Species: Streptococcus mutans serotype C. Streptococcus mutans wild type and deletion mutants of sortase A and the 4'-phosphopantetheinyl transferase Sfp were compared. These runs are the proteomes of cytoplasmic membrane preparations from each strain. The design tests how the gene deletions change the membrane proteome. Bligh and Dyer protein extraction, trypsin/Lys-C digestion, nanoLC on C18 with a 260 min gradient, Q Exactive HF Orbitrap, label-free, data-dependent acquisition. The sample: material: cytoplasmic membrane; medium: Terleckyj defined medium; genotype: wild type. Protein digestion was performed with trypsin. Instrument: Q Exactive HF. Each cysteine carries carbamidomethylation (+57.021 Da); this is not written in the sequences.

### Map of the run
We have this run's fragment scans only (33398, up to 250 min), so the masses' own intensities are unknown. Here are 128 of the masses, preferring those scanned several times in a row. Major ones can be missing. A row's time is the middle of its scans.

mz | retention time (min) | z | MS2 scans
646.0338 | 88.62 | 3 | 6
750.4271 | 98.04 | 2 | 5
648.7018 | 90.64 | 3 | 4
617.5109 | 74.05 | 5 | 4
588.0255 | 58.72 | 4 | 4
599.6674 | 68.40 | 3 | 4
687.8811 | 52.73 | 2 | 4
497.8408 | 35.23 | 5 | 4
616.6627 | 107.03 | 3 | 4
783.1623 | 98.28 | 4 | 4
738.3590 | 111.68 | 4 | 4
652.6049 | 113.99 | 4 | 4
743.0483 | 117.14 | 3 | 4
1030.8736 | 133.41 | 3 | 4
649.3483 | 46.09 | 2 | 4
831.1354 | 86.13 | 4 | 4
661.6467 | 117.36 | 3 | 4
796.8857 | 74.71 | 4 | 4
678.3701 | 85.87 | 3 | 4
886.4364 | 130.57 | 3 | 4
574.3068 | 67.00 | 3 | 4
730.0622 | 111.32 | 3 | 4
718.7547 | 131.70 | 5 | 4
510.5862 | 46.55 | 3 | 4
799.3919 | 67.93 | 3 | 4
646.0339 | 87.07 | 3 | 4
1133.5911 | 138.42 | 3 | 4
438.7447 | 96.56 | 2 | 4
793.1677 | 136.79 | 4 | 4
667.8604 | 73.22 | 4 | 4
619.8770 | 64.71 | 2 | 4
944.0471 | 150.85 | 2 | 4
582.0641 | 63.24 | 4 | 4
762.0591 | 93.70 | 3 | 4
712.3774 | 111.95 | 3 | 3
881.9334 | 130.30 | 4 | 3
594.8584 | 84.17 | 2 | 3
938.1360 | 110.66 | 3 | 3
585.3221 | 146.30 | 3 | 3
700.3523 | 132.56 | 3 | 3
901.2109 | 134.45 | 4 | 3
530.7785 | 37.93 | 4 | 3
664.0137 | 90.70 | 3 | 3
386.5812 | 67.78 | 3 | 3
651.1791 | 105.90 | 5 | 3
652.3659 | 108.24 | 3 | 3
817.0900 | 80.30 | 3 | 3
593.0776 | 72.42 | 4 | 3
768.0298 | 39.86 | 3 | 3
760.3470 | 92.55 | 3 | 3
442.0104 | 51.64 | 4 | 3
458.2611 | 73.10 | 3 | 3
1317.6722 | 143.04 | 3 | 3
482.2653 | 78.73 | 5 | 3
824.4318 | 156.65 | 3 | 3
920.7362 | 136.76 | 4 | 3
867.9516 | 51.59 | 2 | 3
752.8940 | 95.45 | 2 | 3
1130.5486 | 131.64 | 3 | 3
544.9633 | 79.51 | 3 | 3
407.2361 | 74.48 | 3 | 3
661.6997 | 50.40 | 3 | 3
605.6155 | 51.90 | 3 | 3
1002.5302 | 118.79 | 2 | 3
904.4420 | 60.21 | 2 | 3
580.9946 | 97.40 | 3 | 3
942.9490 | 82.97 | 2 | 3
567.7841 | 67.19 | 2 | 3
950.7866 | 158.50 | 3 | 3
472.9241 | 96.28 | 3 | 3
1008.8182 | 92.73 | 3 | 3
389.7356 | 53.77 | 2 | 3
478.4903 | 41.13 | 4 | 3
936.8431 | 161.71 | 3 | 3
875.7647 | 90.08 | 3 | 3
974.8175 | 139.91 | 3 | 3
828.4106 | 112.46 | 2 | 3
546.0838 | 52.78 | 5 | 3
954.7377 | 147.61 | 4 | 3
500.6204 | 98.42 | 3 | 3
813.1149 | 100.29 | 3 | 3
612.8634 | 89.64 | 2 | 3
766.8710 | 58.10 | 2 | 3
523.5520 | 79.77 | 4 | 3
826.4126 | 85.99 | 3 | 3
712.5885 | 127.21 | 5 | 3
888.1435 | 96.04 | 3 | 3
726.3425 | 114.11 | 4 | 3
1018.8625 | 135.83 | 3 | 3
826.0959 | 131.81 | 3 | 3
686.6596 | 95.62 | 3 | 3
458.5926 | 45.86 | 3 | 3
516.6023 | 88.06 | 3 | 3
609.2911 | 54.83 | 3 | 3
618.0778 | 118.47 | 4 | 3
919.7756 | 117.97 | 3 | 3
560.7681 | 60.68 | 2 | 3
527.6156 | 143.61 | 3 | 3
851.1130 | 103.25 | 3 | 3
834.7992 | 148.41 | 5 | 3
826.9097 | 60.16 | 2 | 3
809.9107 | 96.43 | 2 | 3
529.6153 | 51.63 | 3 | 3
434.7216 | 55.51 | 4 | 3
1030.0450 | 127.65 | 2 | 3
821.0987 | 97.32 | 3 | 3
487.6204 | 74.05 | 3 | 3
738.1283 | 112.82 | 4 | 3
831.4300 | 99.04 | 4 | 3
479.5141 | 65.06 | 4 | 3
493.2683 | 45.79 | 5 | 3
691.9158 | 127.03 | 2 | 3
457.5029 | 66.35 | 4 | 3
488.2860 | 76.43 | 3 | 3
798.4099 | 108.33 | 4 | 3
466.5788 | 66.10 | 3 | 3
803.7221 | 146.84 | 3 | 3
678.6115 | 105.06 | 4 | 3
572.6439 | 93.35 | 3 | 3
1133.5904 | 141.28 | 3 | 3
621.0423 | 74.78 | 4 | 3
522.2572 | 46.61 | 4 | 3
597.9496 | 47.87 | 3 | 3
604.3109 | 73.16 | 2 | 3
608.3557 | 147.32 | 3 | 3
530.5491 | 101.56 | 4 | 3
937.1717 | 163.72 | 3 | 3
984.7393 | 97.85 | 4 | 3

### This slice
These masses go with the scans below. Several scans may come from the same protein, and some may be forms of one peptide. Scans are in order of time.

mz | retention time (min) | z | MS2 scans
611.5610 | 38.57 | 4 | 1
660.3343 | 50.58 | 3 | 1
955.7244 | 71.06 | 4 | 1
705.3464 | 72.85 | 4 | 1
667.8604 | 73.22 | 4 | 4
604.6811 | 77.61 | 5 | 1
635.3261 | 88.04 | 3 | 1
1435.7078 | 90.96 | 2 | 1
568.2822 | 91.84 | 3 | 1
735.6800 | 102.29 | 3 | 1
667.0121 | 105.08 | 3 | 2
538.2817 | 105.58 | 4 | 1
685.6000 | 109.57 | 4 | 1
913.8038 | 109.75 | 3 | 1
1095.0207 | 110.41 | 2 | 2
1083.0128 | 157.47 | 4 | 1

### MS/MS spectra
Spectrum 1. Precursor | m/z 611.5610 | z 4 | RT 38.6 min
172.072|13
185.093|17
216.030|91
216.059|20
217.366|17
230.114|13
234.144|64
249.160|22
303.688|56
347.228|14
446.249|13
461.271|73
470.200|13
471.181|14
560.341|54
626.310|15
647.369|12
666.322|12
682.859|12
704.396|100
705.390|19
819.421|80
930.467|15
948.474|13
Fragment ions: y2 +SK = 234.144; y3 +L = 347.228; y4 +N = 461.271; y5 +V = 560.341; y6 +S = 647.369; y7 +G = 704.396; y8 +D = 819.421; y9 +E = 948.474; b2 +QT = 230.114; y9-18 = 930.467; b5-18 = 470.200; b5-17 = 471.181; b7-18 = 666.322; b12-17^2 = 626.310; b13-17^2 = 682.859; int GN = 172.072; int SP = 185.093
First choice: QTGNSPVHKGVYLNEDGSVNLSK (confidence 0.90)
Source protein: Formate acetyltransferase (pfl, Q59934)

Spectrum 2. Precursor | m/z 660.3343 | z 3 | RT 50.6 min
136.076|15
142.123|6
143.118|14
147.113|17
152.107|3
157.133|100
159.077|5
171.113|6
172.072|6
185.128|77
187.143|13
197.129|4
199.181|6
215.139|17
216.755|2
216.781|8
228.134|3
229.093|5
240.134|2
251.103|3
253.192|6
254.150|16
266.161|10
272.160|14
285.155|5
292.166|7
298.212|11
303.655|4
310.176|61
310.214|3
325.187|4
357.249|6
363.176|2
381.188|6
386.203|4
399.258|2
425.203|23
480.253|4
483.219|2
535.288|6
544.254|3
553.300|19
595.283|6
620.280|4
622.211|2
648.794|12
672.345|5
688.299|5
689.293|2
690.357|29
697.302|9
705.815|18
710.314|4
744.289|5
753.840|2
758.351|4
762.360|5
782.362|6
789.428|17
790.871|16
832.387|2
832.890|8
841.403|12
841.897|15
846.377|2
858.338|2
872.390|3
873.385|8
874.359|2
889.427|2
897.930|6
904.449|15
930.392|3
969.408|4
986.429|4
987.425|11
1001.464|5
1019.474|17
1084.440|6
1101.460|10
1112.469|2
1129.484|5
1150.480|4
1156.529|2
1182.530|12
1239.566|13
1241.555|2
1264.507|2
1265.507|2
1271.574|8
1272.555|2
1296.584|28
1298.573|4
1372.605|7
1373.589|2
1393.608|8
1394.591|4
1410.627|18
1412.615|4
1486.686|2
Fragment ions: y1 +K = 147.113; y2 +Y = 310.176; y3 +D = 425.203; y4 +K = 553.300; y5 +H = 690.357; y6 +V = 789.428; y7 +D = 904.449; y8 +D = 1019.474; y9 +Y = 1182.530; y10 +G = 1239.566; y10^2 = 620.280; y11 +G = 1296.584; y11^2 = 648.794; y12 +N = 1410.627; y12^2 = 705.815; y13^2 +L = 762.360; y14^2 +G = 790.871; y15^2 +T = 841.403; y16^2 +L = 897.930; b2 +AL = 185.128; b3 +L = 298.212; b4 +T = 399.258; y2-18 = 292.166; y4-18 = 535.288; y5-18 = 672.345; y6-18^2 = 386.203; y8-18 = 1001.464; y12-17 = 1393.608; y12-17^2 = 697.302; y13-17^2 = 753.840; y14-17^2 = 782.362; y15-18^2 = 832.387; y15-17^2 = 832.890; y16-17^2 = 889.427; a2 = 157.133; int GL-28 = 143.118; int TG = 159.077; int GL = 171.113; int NG = 172.072; int LT-28 = 187.143; int LT-18 = 197.129; int LT = 215.139; int LN = 228.134; int NGG = 229.093; int LTG-18 = 254.150; int HK = 266.161; int LTG = 272.160; int GLN = 285.155; int HKD = 381.188; int DVHK = 480.253; int HKDY = 544.254; imm. Y = 136.076
First choice: ALLTGLNGGYDDVHKDYK (confidence 0.99)
Source protein: Formate acetyltransferase (pfl, Q59934)

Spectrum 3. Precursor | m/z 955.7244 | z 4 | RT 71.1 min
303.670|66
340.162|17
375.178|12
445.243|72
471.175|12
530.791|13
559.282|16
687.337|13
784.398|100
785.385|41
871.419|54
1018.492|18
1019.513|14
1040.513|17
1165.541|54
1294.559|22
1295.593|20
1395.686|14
Fragment ions: y4 = 445.243; y5 +N = 559.282; y7 +GA = 687.337; y8 +P = 784.398; y9 +S = 871.419; y10 +F = 1018.492; y11 +F = 1165.541; y20^2 = 1040.513; b5-17 = 471.175; int PGAN = 340.162
First choice: QTGNSPVHKGVYLNEDGSVN[Deamidated]LSKVEFFSPGANPSNK at M+1 (confidence 0.30) / QTGNSPVHKGVYLNEDGSVNLSKVEFFSPGANPSNK at M+2 (confidence 0.20) / QTGNSPVHKGVYLN[Deamidated]EDGSVNLSKVEFFSPGANPSNK at M+1 (confidence 0.05)
Deamidation and a 13C precursor both add about 1 Da.
Source protein: Formate acetyltransferase (pfl, Q59934), if the peptide is right

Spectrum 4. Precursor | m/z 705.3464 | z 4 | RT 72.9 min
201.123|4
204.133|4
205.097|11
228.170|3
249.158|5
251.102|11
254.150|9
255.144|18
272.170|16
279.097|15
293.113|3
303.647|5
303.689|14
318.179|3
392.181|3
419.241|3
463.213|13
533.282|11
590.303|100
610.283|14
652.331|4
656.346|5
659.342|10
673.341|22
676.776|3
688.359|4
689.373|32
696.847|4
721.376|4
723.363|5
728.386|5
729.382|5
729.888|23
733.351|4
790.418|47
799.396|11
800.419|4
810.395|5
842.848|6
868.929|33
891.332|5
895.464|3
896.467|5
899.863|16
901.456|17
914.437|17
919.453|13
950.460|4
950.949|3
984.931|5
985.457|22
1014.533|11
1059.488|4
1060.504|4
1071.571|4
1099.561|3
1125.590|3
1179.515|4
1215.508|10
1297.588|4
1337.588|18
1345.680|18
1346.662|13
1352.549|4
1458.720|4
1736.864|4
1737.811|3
Fragment ions: y2 +PR = 272.170; y3 +F = 419.241; y4 +N = 533.282; y5 +G = 590.303; y6 +V = 689.373; y7 +T = 790.418; y8 +E = 919.453; b5^2 = 249.158; b10 = 1125.590; b12 +GY = 1345.680; b12^2 = 673.341; b13^2 +I = 729.888; b15 +YD = 1736.864; b15^2 = 868.929; b16^2 +Y = 950.460; y2-17 = 255.144; y8-18 = 901.456; b3-18 = 254.150; b13-17^2 = 721.376; int TV = 201.123; int VK = 228.170; int YD-28 = 251.102; int YD = 279.097; int YE = 293.113; int IYD = 392.181
First choice: ATVKPIRDEDGYIYDYETVGNFPR (confidence 0.99)
Source protein: Formate acetyltransferase (pfl, Q59934)

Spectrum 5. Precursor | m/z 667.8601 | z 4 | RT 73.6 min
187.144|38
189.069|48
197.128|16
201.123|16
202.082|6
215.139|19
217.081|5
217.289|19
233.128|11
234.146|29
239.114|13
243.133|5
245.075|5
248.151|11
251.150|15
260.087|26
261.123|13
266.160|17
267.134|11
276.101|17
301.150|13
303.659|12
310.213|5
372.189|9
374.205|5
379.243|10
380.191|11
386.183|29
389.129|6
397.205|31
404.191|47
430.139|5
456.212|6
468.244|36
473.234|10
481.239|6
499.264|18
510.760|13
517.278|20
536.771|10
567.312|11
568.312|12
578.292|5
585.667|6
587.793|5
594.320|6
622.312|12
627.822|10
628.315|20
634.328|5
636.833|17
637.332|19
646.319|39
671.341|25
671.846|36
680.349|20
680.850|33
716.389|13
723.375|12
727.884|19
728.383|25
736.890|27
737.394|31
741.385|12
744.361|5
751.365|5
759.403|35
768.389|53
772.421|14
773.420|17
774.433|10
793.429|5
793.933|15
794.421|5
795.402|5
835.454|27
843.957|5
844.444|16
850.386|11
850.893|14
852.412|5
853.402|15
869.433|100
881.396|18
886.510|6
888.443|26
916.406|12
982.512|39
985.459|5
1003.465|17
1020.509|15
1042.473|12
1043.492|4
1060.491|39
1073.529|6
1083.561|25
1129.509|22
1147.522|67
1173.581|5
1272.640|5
Fragment ions: y2 +SK = 234.146; y3 +Y = 397.205; y4 +A = 468.244; y5 +V = 567.312; y7 +SN = 768.389; y8 +T = 869.433; y9 +I = 982.512; y10 +T = 1083.561; y23^3 = 844.444; b2 +HK = 266.160; b3 +L = 379.243; b9^2 = 536.771; b10 +T = 1173.581; b11 +V = 1272.640; b11^2 = 636.833; b12^2 +S = 680.349; b13^2 +L = 736.890; b14^2 +L = 793.429; b15^2 +T = 843.957; y7-17 = 751.365; y8-17 = 852.412; b2-18 = 248.151; b10-18^2 = 578.292; b11-18^2 = 627.822; b11-17^2 = 628.315; b12-18^2 = 671.341; b12-17^2 = 671.846; b13-18^2 = 727.884; b13-17^2 = 728.383; b15-17^2 = 835.454; int SNV = 301.150; int SNVA = 372.189; b11^2+i = 637.332; b12^2+i = 680.850; b13^2+i = 737.394
First choice: HKLYKDSEATVSLLTITSNVAYSK (confidence 0.99)
Source protein: Formate acetyltransferase (pfl, Q59934)

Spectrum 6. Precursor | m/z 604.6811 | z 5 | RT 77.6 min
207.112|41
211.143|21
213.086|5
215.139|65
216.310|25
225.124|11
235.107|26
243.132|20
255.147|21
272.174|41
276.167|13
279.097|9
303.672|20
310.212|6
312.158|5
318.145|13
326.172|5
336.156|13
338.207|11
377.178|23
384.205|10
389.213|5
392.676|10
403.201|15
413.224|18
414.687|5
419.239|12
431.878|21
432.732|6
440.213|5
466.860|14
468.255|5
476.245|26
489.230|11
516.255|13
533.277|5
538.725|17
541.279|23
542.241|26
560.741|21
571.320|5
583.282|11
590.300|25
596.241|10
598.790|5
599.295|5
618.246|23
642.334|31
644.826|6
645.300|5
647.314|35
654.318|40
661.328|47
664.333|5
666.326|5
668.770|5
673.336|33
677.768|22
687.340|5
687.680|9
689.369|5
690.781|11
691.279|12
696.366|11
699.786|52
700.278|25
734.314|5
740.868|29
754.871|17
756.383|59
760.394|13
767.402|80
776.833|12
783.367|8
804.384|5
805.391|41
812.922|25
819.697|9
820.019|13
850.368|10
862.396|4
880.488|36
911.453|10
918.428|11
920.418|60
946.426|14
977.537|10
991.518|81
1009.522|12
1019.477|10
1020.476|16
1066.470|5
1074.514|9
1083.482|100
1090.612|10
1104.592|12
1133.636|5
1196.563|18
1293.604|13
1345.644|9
Against scan 4, this peptide measures about 201.01 Da heavier. Recurring here: scan 4's y2, y3, y4, y5 and y6.
Fragment ions: y2 +PR = 272.174; y3 +F = 419.239; y4 +N = 533.277; y5 +G = 590.300; y6 +V = 689.369; y9^2 +YE[Cation:Ca]T = 560.741; y10^2 +D = 618.246; y11^2 +Y = 699.786; y20^3 = 819.697; y21^3 +K = 862.396; b2 +YA = 235.107; b3 +T = 336.156; b11^2 = 644.826; b12^2 +G = 673.336; b13^2 +Y = 754.871; b14^3 +I = 541.279; y2-17 = 255.147; y4-17 = 516.255; y11-18^2 = 690.781; y11-17^2 = 691.279; b3-18 = 318.145; b12-18^2 = 664.333; a2 = 207.112
First choice: YATVKPIRDEDGYIYDYETVGNFPR with a calcium ion in place of two protons (+37.947 Da) (unlocalised) (confidence 0.90)
Source protein: Formate acetyltransferase (pfl, Q59934)

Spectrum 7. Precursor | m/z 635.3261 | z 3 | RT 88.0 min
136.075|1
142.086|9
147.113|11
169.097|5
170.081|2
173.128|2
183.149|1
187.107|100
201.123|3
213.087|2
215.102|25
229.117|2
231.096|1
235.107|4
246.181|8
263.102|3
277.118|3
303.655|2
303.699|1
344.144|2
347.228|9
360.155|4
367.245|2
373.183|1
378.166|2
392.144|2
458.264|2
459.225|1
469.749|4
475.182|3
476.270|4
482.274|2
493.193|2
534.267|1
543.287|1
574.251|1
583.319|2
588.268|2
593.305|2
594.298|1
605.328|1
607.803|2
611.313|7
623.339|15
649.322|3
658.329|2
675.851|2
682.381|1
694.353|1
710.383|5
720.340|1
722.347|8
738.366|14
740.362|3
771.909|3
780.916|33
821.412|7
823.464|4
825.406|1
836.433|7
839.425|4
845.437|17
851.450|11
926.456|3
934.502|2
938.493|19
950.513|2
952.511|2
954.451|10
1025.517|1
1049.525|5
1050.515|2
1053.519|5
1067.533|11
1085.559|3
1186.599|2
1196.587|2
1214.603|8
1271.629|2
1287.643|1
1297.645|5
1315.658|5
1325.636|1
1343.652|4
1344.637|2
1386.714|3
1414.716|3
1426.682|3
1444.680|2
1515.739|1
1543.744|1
Fragment ions: y1 +K = 147.113; y2 +V = 246.181; y3 +T = 347.228; y4 +E = 476.270; y5 +F = 623.339; y6 +D = 738.366; y7 +L = 851.450; y8 +V = 950.513; y11^2 +RDE = 675.851; y13^2 +PI = 780.916; y14^2 +E = 845.437; b2 +DV = 215.102; b3 +E = 344.144; b6 +PIR = 710.383; b7 +D = 825.406; b8 +E = 954.451; b9 +V = 1053.519; y4-18 = 458.264; y5-18 = 605.328; y13-18^2 = 771.909; y14-18^2 = 836.433; a2 = 187.107; a8 = 926.456; int TV-28 = 173.128; int TV = 201.123; int ET-18 = 213.087; int VE = 229.117; int ET = 231.096; int DF-28 = 235.107; int DF = 263.102; int FE = 277.118; int FET-18 = 360.155; int PIR = 367.245; int FET = 378.166; int DFE = 392.144; int PIRD = 482.274; int DFET = 493.193; int PIRDE = 611.313
First choice: DVEPIRDEVLDFETVK (confidence 0.99)
Source protein: Formate acetyltransferase (pfl, Q59934)

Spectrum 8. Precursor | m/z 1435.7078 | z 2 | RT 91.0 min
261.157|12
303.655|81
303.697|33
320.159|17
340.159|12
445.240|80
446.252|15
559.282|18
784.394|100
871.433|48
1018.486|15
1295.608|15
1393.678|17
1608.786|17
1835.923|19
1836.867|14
Fragment ions: y2 +NK = 261.157; y4 +PS = 445.240; y5 +N = 559.282; y8 +PGA = 784.394; y9 +S = 871.433; y10 +F = 1018.486; y13 +VEF = 1393.678; y15 +SK = 1608.786; y17 +NL = 1835.923; b3 +GVY = 320.159; int PGAN = 340.159
First choice: GVYLNEDGSVNLSKVEFFSPGANPSNK at M+1 (confidence 0.90)
Source protein: Formate acetyltransferase (pfl, Q59934)

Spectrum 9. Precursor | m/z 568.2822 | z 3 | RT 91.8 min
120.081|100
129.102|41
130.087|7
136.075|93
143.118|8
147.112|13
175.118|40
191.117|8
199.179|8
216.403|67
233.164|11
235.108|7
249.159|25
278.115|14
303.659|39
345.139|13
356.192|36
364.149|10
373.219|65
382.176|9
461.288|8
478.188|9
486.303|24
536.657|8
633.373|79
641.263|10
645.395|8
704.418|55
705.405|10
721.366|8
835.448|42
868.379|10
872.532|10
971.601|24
Fragment ions: y1 +R = 175.118; y3 +PT = 373.219; y4 +L = 486.303; y5 +F = 633.373; y6 +A = 704.418; y7 +M = 835.448; b2 +YN = 278.115; b5 +YEA = 641.263; b7 +VQ = 868.379; y3-17 = 356.192; int YEA = 364.149; imm. F = 120.081; imm. Y = 136.075
First choice: YNYEAVQMAFLPTR (confidence 0.99)
Source protein: Formate acetyltransferase (pfl, Q59934)

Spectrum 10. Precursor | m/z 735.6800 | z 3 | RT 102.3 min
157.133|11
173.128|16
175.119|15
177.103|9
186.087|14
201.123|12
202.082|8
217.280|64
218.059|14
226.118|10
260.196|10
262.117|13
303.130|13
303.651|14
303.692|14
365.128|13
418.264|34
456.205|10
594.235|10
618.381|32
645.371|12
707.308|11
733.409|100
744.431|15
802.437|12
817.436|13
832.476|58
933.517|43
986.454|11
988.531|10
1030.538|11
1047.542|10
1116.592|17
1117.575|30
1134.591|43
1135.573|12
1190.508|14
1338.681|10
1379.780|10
Fragment ions: y2 +IK = 260.196; y4 +SA = 418.264; y6 +SL = 618.381; y7 +D = 733.409; y8 +V = 832.476; y9 +T = 933.517; y11 +SN = 1134.591; y13 +GF = 1338.681; b2 +AN = 186.087; b6 = 594.235; b7 +I = 707.308; y4-17^2 = 201.123; y10-17 = 1030.538; y11-18 = 1116.592; y11-17 = 1117.575; int SN = 202.082; int CG = 218.059; int GFG = 262.117; int SNT = 303.130; int CGF = 365.128
First choice: ANM[Oxidation]GFGICGFSNTVDSLSAIK (confidence 0.99)
Source protein: Formate acetyltransferase (pfl, Q59934)

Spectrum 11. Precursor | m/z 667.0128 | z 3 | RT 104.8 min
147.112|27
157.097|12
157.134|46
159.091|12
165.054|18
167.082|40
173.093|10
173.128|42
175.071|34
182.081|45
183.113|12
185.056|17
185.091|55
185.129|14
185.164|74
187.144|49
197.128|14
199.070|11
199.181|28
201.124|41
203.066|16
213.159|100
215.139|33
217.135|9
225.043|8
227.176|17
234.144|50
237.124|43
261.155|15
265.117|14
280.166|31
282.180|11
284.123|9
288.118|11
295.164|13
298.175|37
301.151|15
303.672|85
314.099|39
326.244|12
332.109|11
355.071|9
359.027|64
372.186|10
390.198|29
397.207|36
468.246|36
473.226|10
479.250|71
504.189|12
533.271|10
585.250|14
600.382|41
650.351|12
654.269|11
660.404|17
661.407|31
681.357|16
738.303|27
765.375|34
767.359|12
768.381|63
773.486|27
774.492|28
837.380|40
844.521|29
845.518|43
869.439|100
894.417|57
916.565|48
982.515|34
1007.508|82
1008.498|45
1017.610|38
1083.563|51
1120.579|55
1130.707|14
Compared with scan 5, the neutral mass is about 669.39 Da lighter. Shared peaks include scan 5's y2, y3, y4, y7, y8, y9 and y10. Moved by the same mass: that scan's b10 to 504.189 (b5 here).
Fragment ions: y1 +K = 147.112; y2 +S = 234.144; y3 +Y = 397.207; y4 +A = 468.246; y6 +NV = 681.357; y7 +S = 768.381; y8 +T = 869.439; y9 +I = 982.515; y10 +T = 1083.563; b2 +DS = 203.066; b3 +E = 332.109; b5 +AT = 504.189; b2-18 = 185.056; b3-18 = 314.099; b6-18 = 585.250; a2 = 175.071; int SEA = 288.118; int SNV = 301.151; int SNVA = 372.186
First choice: DSEATVSLLTITSNVAYSK (confidence 0.99)
Source protein: Formate acetyltransferase (pfl, Q59934)

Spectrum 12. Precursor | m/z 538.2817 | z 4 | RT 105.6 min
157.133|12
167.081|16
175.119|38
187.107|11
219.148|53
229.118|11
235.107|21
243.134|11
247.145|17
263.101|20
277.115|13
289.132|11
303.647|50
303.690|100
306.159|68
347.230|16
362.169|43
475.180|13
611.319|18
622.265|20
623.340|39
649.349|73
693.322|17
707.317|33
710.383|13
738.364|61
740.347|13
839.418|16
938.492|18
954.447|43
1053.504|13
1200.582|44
Against scan 7, the neutral mass is about 246.14 Da heavier. The peaks in common include scan 7's y3, y5 and y6. Moved by the same mass: scan 7's b8 to 1200.582 (b10 here).
Fragment ions: y3 +TVK = 347.230; y5 +FE = 623.340; y6 +D = 738.364; b2 +VF = 247.145; b3 +D = 362.169; b10 = 1200.582; b8-18 = 938.492; a2 = 219.148; int PIRDEV = 710.383
First choice: VFDVEPIRDEVLDFETVK (confidence 0.90)
Source protein: Formate acetyltransferase (pfl, Q59934)

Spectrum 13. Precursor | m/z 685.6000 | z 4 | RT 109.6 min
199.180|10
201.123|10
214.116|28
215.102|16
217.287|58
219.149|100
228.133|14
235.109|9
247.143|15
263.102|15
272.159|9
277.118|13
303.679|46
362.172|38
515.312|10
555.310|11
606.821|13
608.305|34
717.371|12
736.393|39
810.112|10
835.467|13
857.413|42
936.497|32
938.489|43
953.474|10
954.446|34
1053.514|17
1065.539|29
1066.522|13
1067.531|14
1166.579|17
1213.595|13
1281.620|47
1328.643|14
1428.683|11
Against scan 12, the neutral mass is about 589.27 Da heavier. The peaks in common include that scan's b2 and b3. Shifted by that mass: that scan's y3 to 936.497 (y8 here).
Fragment ions: y5 = 608.305; y6 +K = 736.393; y7 +V = 835.467; y8 +T = 936.497; y9 +E = 1065.539; y10^2 +F = 606.821; y18^3 = 717.371; b2 +VF = 247.143; b3 +D = 362.172; a2 = 219.149
First choice: VFDVEPIRDEVLDFETVKANFEK (confidence 0.90)
Source protein: Formate acetyltransferase (pfl, Q59934)

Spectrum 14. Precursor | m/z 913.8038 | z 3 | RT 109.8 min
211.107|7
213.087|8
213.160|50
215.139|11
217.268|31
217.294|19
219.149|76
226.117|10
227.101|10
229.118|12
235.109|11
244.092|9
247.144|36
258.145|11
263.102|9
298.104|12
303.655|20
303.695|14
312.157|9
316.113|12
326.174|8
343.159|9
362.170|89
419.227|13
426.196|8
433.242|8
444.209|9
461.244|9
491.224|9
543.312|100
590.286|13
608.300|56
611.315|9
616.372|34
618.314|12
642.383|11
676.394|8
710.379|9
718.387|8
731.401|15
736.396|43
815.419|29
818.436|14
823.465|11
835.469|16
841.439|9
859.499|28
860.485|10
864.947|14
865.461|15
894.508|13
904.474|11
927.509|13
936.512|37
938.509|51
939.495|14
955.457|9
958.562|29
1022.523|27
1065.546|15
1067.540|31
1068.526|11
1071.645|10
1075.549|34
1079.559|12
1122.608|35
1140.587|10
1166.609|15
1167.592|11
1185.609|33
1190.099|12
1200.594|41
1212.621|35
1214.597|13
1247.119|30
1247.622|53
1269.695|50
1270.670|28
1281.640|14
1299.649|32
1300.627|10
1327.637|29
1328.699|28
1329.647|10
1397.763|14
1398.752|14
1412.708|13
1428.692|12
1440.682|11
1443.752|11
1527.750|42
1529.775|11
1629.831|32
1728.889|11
Same neutral mass as scan 13, at another charge and at about the same time. Shared peaks include scan 13's b2, b3, y5, y6, y7, y8 and y9.
Fragment ions: y5 = 608.300; y6 +K = 736.396; y7 +V = 835.469; y8 +T = 936.512; y9 +E = 1065.546; y10 +F = 1212.621; y11 +D = 1327.637; y18^2 = 1075.549; y21^2 +DVE = 1247.119; b2 +VF = 247.144; b3 +D = 362.170; b4 +V = 461.244; b5 +E = 590.286; b10 = 1200.594; b11 +V = 1299.649; b13 +LD = 1527.750; y2-18 = 258.145; y6-18 = 718.387; y7-17 = 818.436; b8-18 = 938.509; b8-17 = 939.495; b11-18 = 1281.640; a2 = 219.149; a4 = 433.242; int PIRDE = 611.315; int PIRDEV = 710.379; y21^2+i = 1247.622
First choice: VFDVEPIRDEVLDFETVKANFEK (confidence 0.99)
Source protein: Formate acetyltransferase (pfl, Q59934)
Probably co-isolated: VLINNKQGAIDNLTLTDVVGEDQEIVKDSLVAAR, 4+, precursor 913.49. Ions: b2 = 213.160; y6 = 616.372; y7 = 731.401; y8 = 859.499; y9 = 958.562; y10 = 1071.645; y15 = 1629.831

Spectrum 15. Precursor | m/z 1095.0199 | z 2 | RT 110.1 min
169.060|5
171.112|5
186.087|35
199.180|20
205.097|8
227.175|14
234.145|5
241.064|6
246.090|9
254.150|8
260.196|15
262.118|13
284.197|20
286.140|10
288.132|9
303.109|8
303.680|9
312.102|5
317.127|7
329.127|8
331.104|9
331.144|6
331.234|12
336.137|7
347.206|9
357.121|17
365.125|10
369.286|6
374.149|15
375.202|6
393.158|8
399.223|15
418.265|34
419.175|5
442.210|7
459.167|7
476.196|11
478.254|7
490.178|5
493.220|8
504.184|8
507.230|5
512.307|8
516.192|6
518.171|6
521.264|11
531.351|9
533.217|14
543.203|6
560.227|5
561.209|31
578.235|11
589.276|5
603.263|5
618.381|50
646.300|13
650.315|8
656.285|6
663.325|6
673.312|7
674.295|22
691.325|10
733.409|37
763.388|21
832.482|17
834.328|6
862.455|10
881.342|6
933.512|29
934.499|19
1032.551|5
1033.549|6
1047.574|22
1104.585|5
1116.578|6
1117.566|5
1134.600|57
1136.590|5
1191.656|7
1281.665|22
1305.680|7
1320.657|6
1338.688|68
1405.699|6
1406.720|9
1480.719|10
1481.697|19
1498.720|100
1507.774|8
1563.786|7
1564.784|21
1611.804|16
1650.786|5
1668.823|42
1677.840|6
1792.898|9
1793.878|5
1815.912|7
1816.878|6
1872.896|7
Against scan 10, the neutral mass is about 15.99 Da lighter. Shared peaks include scan 10's b2, y2, y4, y6, y7, y8, y11 and y13. Moved by the same mass: that scan's b6 to 578.235, b7 to 691.325.
Fragment ions: y2 +IK = 260.196; y3 +A = 331.234; y4 +S = 418.265; y5 +L = 531.351; y6 +S = 618.381; y7 +D = 733.409; y8 +V = 832.482; y10 +NT = 1047.574; y11 +S = 1134.600; y12 +F = 1281.665; y13 +G = 1338.688; y14 +C = 1498.720; y15 +I = 1611.804; y16 +G = 1668.823; b2 +AN = 186.087; b3 +M = 317.127; b4 +G = 374.149; b6 +FG = 578.235; b7 +I = 691.325; y11-18 = 1116.578; y11-17 = 1117.566; y14-18 = 1480.719; y14-17 = 1481.697; b2-17 = 169.060; b4-17 = 357.121; b6-18 = 560.227; b6-17 = 561.209; b7-18 = 673.312; b7-17 = 674.295; b8-17 = 834.328; a7 = 663.325; int GI = 171.112; int GF = 205.097; int NM = 246.090; int GFG = 262.118; int NMG = 303.109; int GIC = 331.144; int MGF = 336.137; int CGF = 365.125; int GFGI = 375.202; int MGFG = 393.158
First choice: ANMGFGICGFSNTVDSLSAIK (confidence 0.99)
Source protein: Formate acetyltransferase (pfl, Q59934)

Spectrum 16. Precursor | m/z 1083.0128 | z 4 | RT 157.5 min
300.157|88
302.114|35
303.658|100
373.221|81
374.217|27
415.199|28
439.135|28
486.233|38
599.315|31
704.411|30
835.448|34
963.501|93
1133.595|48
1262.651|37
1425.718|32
Fragment ions: y3 +PTR = 373.221; y6 +AFL = 704.411; y7 +M = 835.448; y8 +Q = 963.501; y10 +AV = 1133.595; y11 +E = 1262.651; y12 +Y = 1425.718; b3 +ALD = 300.157; b4 +W = 486.233; b5 +L = 599.315; int DW = 302.114; int LDW = 415.199
First choice: ALDWLTDTYVDAMNIIHYM[Oxidation]TDKYNYEAVQMAFLPTR (confidence 0.45) / ALDWLTDTYVDAM[Oxidation]NIIHYMTDKYNYEAVQMAFLPTR (confidence 0.40)
These differ only in where the modification sits.
Source protein: Formate acetyltransferase (pfl, Q59934)

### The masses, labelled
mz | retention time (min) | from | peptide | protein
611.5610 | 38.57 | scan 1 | QTGNSPVHKGVYLNEDGSVNLSK | pfl
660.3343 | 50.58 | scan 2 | ALLTGLNGGYDDVHKDYK | pfl
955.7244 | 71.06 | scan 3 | QTGNSPVHKGVYLNEDGSVN[Deamidated]LSKVEFFSPGANPSNK at M+1 (only a guess) | pfl, if the peptide is right
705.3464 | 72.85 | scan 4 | ATVKPIRDEDGYIYDYETVGNFPR | pfl
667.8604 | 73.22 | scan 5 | HKLYKDSEATVSLLTITSNVAYSK | pfl
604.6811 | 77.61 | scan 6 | YATVKPIRDEDGYIYDYETVGNFPR plus a calcium ion in place of two protons (+37.947 Da), site not determined | pfl
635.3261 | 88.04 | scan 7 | DVEPIRDEVLDFETVK | pfl
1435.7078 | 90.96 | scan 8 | GVYLNEDGSVNLSKVEFFSPGANPSNK at M+1 | pfl
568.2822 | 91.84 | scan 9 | YNYEAVQMAFLPTR | pfl
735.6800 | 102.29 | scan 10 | ANM[Oxidation]GFGICGFSNTVDSLSAIK | pfl
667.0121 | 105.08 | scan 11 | DSEATVSLLTITSNVAYSK | pfl
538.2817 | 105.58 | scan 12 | VFDVEPIRDEVLDFETVK | pfl
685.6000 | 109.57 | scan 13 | VFDVEPIRDEVLDFETVKANFEK | pfl
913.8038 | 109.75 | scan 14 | VFDVEPIRDEVLDFETVKANFEK | pfl
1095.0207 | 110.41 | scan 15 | ANMGFGICGFSNTVDSLSAIK | pfl
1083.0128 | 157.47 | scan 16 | ALDWLTDTYVDAMNIIHYM[Oxidation]TDKYNYEAVQMAFLPTR (site uncertain) | pfl

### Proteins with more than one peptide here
- Scans 1, 2, 4, 5, 6, 7, 8, 9, 10, 11, 12, 13, 14, 15 and 16: 13 peptides of Formate acetyltransferase (pfl, Q59934). These scans cover residues 441-517, 520-565 and 591-650 of its 775 residues. Scan 3 may belong here too.